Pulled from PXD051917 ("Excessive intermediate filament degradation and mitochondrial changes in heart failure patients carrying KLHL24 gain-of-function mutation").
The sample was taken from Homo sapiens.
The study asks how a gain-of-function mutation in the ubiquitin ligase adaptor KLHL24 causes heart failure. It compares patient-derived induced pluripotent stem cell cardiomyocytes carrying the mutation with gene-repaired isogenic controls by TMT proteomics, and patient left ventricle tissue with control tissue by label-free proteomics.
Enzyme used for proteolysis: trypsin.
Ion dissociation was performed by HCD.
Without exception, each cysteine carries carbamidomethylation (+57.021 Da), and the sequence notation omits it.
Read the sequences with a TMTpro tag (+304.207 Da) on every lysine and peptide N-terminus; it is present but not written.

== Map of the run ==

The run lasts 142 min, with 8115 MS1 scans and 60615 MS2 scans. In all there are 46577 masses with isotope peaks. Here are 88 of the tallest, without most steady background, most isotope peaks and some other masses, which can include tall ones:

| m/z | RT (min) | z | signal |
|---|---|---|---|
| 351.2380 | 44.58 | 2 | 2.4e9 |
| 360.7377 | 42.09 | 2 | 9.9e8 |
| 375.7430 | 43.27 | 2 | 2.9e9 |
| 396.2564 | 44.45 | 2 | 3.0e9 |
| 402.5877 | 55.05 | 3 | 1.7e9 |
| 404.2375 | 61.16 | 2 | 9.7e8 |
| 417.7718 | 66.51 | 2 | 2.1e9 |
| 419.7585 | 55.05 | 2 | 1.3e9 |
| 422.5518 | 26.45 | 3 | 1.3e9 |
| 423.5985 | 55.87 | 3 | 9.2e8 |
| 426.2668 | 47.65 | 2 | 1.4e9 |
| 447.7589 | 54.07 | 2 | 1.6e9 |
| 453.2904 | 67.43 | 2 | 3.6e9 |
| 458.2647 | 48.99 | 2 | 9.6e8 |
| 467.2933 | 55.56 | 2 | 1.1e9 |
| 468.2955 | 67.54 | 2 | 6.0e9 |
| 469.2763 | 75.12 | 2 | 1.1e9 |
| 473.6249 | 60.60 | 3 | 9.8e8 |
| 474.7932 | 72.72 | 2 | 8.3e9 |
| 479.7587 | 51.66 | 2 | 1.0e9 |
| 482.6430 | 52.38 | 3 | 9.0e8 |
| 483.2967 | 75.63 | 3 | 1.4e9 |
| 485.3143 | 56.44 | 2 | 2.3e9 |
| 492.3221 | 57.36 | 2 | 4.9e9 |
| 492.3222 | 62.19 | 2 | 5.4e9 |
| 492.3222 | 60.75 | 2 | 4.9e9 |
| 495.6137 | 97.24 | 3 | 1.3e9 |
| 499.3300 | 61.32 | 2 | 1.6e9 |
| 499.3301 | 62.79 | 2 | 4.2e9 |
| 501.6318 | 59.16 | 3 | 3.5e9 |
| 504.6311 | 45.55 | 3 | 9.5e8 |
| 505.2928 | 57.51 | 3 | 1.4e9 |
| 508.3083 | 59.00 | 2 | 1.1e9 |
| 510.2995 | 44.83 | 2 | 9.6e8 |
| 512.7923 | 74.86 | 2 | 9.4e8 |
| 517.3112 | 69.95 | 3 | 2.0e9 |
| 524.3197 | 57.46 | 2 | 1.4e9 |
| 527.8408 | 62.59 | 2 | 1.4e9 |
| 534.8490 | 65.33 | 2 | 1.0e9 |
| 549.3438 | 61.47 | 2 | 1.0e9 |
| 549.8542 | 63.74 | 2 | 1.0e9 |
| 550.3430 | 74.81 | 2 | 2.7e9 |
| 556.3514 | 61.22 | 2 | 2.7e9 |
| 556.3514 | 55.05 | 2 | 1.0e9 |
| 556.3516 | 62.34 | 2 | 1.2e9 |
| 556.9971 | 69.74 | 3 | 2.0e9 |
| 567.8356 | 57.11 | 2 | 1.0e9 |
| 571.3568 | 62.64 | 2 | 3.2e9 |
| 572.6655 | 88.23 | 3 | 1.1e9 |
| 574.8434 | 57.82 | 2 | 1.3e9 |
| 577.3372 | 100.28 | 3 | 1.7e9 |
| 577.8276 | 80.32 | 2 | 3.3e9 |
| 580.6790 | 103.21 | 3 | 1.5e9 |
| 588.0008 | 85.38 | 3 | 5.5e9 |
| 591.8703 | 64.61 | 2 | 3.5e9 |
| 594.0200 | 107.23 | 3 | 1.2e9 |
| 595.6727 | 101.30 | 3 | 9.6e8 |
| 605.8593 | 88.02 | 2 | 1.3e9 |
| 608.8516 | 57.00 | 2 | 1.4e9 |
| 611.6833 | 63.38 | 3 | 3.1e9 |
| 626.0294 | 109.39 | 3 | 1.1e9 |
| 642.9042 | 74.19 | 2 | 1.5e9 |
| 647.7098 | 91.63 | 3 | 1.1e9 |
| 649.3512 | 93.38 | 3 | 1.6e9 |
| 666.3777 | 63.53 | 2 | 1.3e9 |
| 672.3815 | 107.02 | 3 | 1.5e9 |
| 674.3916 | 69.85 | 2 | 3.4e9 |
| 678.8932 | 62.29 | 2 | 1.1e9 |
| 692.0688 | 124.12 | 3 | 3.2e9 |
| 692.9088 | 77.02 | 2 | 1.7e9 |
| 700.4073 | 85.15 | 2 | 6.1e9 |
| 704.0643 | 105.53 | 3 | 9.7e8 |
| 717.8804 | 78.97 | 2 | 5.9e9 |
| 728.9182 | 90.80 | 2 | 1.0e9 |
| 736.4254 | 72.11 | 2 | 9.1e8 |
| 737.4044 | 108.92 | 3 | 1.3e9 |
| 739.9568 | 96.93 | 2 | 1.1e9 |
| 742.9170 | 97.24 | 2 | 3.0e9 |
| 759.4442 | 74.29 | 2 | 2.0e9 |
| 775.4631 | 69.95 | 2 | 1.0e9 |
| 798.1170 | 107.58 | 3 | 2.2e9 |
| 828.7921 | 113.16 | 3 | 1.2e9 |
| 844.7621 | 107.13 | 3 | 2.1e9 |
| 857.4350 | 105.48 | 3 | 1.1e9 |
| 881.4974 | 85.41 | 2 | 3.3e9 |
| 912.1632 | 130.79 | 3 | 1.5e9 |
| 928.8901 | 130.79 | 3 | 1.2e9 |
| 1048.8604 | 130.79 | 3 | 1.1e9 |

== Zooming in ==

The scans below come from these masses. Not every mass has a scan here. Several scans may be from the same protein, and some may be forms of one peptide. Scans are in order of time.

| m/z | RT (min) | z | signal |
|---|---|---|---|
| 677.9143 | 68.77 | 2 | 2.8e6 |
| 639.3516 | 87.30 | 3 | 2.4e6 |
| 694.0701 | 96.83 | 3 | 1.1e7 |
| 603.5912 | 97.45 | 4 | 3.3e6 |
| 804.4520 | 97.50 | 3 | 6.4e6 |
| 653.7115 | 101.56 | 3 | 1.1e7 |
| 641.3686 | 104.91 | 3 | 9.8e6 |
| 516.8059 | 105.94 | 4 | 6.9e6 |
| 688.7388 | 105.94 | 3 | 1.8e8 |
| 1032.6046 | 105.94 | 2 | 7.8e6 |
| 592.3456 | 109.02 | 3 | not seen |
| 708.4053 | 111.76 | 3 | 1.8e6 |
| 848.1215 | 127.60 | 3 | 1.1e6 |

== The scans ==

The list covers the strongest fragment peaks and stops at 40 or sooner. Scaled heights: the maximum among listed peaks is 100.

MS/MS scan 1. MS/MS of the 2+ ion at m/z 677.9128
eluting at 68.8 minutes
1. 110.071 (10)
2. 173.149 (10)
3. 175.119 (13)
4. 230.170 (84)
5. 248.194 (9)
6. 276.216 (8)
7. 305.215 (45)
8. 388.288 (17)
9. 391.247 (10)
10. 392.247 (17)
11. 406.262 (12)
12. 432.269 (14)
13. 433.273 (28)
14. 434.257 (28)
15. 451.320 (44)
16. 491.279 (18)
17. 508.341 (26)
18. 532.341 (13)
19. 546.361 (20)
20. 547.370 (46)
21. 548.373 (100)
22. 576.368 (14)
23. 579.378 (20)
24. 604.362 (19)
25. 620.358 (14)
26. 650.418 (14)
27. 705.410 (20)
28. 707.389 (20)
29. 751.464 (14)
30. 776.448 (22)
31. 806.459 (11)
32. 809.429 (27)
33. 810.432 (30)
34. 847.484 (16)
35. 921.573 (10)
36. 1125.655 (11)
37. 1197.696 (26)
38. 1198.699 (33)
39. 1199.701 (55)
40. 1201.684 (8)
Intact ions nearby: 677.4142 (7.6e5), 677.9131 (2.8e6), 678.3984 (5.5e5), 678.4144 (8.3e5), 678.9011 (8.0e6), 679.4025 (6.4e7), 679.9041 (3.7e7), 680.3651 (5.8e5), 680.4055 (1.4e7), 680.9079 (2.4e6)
Peak labels:
305.215  tag ion
451.320  y1
434.257  b1
508.341  y2
776.448  b5
705.410  b4
579.378  y3
604.362  b3
491.279  b2
847.484  b6
650.418  y4
751.464  y5
576.368  a3
406.262  a1
921.573  y7
Hits:
1. EGLTAAGK (very strong, 99%)

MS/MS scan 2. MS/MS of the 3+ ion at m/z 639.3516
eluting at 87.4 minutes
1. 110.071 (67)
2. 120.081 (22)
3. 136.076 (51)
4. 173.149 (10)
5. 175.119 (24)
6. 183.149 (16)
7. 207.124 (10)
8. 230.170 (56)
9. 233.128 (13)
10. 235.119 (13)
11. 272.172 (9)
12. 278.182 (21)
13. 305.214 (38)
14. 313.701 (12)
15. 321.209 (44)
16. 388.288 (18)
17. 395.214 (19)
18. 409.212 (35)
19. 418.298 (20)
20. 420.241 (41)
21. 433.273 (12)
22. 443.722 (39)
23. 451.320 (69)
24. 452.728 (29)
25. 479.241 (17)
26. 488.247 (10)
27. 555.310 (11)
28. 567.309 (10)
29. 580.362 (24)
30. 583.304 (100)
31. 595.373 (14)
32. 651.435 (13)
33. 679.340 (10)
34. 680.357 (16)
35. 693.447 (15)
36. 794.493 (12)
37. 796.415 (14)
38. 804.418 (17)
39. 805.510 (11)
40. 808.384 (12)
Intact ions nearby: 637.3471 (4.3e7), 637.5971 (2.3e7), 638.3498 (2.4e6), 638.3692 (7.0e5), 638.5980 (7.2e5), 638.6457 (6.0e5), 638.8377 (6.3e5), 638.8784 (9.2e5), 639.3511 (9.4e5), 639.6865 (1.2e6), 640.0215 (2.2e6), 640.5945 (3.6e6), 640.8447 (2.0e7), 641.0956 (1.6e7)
Peak labels:
583.304  b2
451.320  y1
110.071  imm. H
136.076  imm. Y
420.241  b1
443.722  b5-H2O++
305.214  tag ion
409.212  b4++
452.728  b5++
580.362  y2
120.081  imm. F
479.241  b6-H2O++
680.357  b3
693.447  y3
235.119  internal PH
794.493  y4
555.310  a2
488.247  b6++
207.124  internal PH-CO
Hits:
1. DYPHSAFTLEK (very strong, 99%)

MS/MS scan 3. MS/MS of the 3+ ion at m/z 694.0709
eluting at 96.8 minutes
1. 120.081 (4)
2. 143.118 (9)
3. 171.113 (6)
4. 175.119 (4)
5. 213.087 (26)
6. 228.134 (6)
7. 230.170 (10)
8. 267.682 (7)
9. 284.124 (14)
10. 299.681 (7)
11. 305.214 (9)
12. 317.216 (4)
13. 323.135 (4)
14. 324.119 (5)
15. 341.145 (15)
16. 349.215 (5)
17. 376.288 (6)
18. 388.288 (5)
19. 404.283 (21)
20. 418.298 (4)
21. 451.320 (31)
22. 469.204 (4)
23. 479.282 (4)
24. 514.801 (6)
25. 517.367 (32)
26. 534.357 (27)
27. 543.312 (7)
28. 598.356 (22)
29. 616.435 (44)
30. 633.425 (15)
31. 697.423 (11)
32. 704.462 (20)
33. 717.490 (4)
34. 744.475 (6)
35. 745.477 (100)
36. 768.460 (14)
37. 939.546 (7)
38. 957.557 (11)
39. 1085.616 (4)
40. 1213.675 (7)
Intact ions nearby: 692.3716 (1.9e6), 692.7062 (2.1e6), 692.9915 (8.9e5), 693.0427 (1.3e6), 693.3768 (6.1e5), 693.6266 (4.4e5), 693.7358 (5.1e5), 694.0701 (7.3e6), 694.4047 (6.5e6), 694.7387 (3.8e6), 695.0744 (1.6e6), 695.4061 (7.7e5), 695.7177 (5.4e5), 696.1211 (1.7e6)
Peak labels:
745.477  b4
616.435  b3
517.367  b2
451.320  y1
534.357  y2-CH4SO
213.087  internal PD
598.356  y2
404.283  b1
704.462  y4-CH4SO
633.425  y3-CH4SO
341.145  internal PDAG
284.124  internal PDA
768.460  y4
697.423  y3
957.557  b6
305.214  tag ion
143.118  internal VA-CO
267.682  y2-CH4SO++
299.681  y2++
939.546  b6-H2O
1213.675  b10
228.134  internal AGV
376.288  a1
171.113  internal VA
349.215  y3++
1085.616  b8
469.204  internal PDAGAG
317.216  y3-CH4SO++
Hits:
1. VLVEPDAGAGVAVM(+15.99)K (very strong, 99%)

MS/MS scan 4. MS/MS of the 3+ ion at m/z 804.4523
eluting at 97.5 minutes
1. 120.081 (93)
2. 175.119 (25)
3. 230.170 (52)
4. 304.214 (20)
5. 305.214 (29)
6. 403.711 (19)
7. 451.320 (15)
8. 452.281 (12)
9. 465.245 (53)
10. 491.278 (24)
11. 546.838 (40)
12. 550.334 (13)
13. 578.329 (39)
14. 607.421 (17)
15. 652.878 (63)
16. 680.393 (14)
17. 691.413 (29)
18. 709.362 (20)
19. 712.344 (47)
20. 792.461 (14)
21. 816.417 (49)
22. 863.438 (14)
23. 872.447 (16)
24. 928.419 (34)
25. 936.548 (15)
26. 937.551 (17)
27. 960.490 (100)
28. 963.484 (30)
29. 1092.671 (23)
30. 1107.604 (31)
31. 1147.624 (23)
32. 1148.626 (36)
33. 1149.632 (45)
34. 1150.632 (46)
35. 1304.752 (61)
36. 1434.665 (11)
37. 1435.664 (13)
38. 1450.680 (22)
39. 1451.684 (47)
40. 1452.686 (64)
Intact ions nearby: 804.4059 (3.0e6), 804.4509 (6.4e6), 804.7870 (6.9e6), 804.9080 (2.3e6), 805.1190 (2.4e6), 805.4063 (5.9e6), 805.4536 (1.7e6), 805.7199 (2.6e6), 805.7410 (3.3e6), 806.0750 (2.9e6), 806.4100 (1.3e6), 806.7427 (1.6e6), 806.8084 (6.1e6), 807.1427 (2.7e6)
Peak labels:
652.878  y9++
1304.752  y9
465.245  b1
546.838  y7++
578.329  b2
1107.604  b7
305.214  tag ion
691.413  b3
1092.671  y7
304.214  y2++
607.421  y2
451.320  y1
792.461  b4
550.334  a2
Hits:
1. CILTTVDPDTGVIDRK (very strong, 99%)

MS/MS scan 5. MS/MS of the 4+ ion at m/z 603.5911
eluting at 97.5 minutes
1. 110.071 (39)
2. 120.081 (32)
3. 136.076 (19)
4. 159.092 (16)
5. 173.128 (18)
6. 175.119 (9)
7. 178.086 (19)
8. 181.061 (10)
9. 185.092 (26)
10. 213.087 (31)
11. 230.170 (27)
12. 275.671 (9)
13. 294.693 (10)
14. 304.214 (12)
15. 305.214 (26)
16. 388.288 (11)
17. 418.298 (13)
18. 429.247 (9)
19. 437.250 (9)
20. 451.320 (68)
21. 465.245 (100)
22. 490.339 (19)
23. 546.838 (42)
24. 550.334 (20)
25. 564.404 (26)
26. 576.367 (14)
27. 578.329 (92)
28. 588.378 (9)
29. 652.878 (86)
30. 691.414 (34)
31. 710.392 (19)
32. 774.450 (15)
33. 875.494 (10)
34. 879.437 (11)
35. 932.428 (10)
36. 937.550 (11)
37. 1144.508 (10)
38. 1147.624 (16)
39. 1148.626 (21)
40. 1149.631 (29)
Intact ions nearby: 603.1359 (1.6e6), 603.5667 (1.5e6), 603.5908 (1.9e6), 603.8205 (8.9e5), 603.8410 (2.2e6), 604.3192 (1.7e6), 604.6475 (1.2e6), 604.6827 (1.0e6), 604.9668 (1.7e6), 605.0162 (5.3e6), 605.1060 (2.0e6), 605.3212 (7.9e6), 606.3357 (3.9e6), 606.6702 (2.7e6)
The same neutral mass as scan 4, at another charge and at about the same time. The peaks in common include that scan's b1, b2, b3, y1, y2++, y7++ and y9++.
Peak labels:
465.245  b1
578.329  b2
652.878  y9++
451.320  y1
546.838  y7++
691.414  b3
213.087  internal DP
185.092  internal DP-CO
305.214  tag ion
550.334  a2
710.392  y10++
774.450  b4-H2O
304.214  y2++
875.494  b5-H2O
437.250  a1
Hits:
1. CILTTVDPDTGVIDRK (very strong, 99%)

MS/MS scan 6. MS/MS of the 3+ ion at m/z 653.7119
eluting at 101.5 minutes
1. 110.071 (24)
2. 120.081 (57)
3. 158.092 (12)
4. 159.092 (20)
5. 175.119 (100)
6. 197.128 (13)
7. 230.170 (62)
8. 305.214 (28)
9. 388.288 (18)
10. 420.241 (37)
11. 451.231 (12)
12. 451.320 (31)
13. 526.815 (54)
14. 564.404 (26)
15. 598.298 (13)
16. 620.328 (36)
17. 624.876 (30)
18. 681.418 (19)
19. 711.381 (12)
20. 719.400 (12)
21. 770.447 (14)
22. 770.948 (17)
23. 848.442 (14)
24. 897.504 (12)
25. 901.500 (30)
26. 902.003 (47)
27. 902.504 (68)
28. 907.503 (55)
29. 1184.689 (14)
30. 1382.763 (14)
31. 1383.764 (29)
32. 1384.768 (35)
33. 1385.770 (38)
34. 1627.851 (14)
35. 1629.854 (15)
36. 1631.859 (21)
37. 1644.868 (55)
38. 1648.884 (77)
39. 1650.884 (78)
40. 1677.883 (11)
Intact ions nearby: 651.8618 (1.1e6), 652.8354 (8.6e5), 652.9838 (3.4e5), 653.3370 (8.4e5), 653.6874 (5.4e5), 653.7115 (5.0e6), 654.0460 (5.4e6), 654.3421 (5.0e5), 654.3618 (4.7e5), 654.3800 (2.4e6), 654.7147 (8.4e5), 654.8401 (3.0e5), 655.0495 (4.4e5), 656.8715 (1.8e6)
Peak labels:
175.119  y1
120.081  imm. F
907.503  y7
526.815  b4++
420.241  b1
624.876  b6++
305.214  tag ion
681.418  b7++
770.948  y10++ isotope
770.447  y10++
598.298  y4
158.092  y1-NH3
711.381  y5
451.231  y3
Hits:
1. DAEKPVLFFER (very strong, 99%)

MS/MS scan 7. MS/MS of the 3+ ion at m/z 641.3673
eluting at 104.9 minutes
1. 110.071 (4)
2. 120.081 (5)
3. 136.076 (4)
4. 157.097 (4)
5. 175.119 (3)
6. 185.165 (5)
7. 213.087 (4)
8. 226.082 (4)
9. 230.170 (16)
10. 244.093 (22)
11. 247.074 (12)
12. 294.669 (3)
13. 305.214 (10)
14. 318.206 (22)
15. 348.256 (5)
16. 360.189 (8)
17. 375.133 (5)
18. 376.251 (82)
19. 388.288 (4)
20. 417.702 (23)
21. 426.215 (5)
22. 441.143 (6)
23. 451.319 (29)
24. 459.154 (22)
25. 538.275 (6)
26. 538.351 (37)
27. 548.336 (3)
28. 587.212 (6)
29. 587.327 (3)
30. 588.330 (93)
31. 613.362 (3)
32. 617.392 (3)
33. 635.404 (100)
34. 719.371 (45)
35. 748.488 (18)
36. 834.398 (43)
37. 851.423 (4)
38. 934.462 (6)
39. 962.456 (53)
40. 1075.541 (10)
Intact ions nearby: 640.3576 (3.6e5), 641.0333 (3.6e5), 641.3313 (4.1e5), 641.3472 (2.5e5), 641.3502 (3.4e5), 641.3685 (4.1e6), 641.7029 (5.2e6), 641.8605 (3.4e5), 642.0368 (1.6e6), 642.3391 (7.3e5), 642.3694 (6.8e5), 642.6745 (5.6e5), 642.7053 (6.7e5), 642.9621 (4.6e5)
Peak labels:
635.404  y3
588.330  b3
376.251  b1
962.456  b6
719.371  b4
834.398  b5
538.351  y2
451.319  y1
318.206  y3++
459.154  internal PDMD
244.093  internal DQ
748.488  y4
247.074  internal DM
305.214  tag ion
1075.541  b7
587.212  internal PDMDQ
934.462  a6
348.256  a1
375.133  internal MDQ
213.087  internal PD
617.392  y3-H2O
Hits:
1. APDMDQLVLPSK (very strong, 99%)

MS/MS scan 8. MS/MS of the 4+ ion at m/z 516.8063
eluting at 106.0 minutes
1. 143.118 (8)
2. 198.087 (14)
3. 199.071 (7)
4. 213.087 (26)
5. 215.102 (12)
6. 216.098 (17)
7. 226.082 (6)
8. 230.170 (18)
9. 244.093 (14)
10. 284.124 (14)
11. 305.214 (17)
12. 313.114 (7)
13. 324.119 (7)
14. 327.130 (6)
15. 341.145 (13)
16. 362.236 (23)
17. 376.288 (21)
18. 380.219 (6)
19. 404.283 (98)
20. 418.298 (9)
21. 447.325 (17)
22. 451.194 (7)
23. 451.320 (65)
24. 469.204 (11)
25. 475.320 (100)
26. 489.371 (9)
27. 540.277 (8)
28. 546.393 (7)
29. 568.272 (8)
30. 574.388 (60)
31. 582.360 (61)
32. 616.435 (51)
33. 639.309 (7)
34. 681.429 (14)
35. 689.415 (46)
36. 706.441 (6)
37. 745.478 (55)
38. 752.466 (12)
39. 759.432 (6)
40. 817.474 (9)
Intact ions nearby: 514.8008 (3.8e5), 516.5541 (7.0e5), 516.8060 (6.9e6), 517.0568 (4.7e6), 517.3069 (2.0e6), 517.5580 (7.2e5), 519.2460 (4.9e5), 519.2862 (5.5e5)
Against scan 3, the neutral mass is about 15.99 Da lighter. Shared peaks include that scan's b1, b3, b4 and y1. Shifted by that mass: that scan's y2 to 582.360, y3 to 681.429, y4 to 752.466.
Peak labels:
404.283  b1
451.320  y1
582.360  y2
745.478  b4
616.435  b3
213.087  internal PD
376.288  a1
305.214  tag ion
244.093  internal DAG
284.124  internal PDA
681.429  y3
341.145  internal PDAG
752.466  y4
469.204  internal PDAGAG
489.371  a2
Hits:
1. VLVEPDAGAGVAVMK (very strong, 99%)

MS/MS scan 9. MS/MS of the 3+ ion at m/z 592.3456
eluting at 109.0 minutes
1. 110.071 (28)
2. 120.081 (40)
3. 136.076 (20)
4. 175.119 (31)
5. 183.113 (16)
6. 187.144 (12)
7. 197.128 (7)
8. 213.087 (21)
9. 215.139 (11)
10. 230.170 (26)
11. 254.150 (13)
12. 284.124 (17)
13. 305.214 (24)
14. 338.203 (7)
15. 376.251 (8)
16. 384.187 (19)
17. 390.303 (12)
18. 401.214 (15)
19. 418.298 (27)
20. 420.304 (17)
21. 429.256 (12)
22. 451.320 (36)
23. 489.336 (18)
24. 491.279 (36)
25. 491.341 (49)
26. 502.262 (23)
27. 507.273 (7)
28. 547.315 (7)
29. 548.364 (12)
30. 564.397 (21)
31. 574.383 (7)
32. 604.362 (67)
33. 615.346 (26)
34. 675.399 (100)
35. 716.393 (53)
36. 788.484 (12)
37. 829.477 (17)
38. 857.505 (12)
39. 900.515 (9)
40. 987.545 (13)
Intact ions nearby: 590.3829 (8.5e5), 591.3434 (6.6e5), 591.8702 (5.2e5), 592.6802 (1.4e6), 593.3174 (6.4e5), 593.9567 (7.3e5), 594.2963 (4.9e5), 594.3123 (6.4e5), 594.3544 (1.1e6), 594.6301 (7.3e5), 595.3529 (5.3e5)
Peak labels:
675.399  b4
604.362  b3
716.393  y6
491.279  b2
175.119  y1
615.346  y5
305.214  tag ion
502.262  y4
384.187  y3-NH3
829.477  y7
401.214  y3
987.545  y9
857.505  b6-H2O
788.484  b5
187.144  internal IT-CO
215.139  internal IT
900.515  y8
376.251  b1
197.128  internal IT-H2O
Hits:
1. ADLAISAITITPER (very strong, 99%)

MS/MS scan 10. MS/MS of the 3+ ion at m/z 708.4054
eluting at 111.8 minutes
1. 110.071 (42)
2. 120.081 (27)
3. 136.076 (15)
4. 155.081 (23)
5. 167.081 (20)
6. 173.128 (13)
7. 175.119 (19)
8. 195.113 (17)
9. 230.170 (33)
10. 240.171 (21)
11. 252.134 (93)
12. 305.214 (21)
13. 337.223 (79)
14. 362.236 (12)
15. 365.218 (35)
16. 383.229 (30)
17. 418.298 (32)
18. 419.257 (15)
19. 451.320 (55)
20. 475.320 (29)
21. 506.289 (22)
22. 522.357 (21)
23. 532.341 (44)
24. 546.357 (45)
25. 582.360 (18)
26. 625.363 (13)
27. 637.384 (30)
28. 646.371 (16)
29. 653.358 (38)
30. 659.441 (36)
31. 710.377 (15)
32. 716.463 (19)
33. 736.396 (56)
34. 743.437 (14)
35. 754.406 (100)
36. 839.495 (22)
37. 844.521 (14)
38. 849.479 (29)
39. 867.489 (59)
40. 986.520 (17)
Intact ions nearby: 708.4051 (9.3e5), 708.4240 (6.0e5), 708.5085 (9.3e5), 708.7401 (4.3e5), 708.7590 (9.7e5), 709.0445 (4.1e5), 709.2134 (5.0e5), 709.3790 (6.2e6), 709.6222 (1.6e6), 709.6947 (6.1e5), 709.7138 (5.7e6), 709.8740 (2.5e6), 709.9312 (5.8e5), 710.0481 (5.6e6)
Peak labels:
451.320  y1
532.341  b3
418.298  b1
475.320  b2
305.214  tag ion
582.360  y2
986.520  b7
743.437  b5
Hits:
1. LGGPNQDLTVLEMK (very strong, 99%)
Likely co-fragmented peptide: IQIGQETVITVDAK, 3+, precursor 708.42. Ions: y2 522.357, b2 546.357, y3 637.384, b3 659.441, b4 716.463, b5 844.521

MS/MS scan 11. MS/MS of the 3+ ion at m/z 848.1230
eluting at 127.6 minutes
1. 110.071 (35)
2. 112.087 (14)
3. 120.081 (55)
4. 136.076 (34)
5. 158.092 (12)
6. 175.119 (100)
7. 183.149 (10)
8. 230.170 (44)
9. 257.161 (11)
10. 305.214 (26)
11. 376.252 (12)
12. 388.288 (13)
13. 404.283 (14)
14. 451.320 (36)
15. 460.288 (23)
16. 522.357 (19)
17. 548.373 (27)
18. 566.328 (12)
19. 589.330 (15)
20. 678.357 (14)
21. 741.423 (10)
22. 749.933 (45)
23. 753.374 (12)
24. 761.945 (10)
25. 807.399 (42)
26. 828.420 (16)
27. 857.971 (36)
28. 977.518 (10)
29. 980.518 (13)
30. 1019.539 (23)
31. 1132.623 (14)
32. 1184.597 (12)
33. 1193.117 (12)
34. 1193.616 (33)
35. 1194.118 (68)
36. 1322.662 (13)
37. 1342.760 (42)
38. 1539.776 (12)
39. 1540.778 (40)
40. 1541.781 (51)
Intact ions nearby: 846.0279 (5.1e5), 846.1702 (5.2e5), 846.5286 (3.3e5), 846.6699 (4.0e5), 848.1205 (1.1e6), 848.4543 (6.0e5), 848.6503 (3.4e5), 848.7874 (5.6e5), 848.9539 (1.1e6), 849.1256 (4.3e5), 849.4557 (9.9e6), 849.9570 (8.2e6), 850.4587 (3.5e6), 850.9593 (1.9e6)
Peak labels:
175.119  y1
120.081  imm. F
749.933  y13++
1342.760  y12
857.971  y15++
305.214  tag ion
460.288  y4
1019.539  y9
828.420  b4
589.330  y5
112.087  imm. R-NH3
1132.623  y10
158.092  y1-NH3
566.328  b2
257.161  y2-NH3
741.423  y13-NH3++
977.518  b14++
Hits:
1. FNFDTDRPLLSTLEESVVR (very strong, 99%)

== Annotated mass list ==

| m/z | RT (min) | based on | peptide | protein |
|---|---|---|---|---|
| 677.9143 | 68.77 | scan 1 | EGLTAAGK | OS9 |
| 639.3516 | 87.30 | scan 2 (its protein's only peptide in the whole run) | DYPHSAFTLEK | NAB1 (rests on one peptide) |
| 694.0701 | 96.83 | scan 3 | VLVEPDAGAGVAVM(+15.99)K | ECI1 |
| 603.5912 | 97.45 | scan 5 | CILTTVDPDTGVIDRK | MTARC2 |
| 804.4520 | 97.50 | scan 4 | CILTTVDPDTGVIDRK | MTARC2 |
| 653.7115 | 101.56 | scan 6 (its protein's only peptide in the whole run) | DAEKPVLFFER | DCK (rests on one peptide) |
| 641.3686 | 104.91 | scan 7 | APDMDQLVLPSK | MTARC2 |
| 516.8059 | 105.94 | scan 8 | VLVEPDAGAGVAVMK | ECI1 |
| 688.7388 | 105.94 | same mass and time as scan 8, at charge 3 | VLVEPDAGAGVAVMK | ECI1 |
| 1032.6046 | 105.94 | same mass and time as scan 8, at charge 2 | VLVEPDAGAGVAVMK | ECI1 |
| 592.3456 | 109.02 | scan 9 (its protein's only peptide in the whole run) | ADLAISAITITPER | GRID1 (rests on one peptide) |
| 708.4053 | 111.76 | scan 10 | LGGPNQDLTVLEMK | OS9 |
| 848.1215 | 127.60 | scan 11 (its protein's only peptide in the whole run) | FNFDTDRPLLSTLEESVVR | SMG5 (rests on one peptide) |

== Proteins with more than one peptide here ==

- Scans 1 and 10: 2 peptides of Protein OS-9 (OS9, Q13438). These scans cover residues 550-563 and 583-590 of its 667 residues.
- Scans 4, 5 and 7: 2 peptides of Mitochondrial amidoxime reducing component 2 (MTARC2, Q969Z3). These scans cover residues 127-138 and 272-287 of its 335 residues.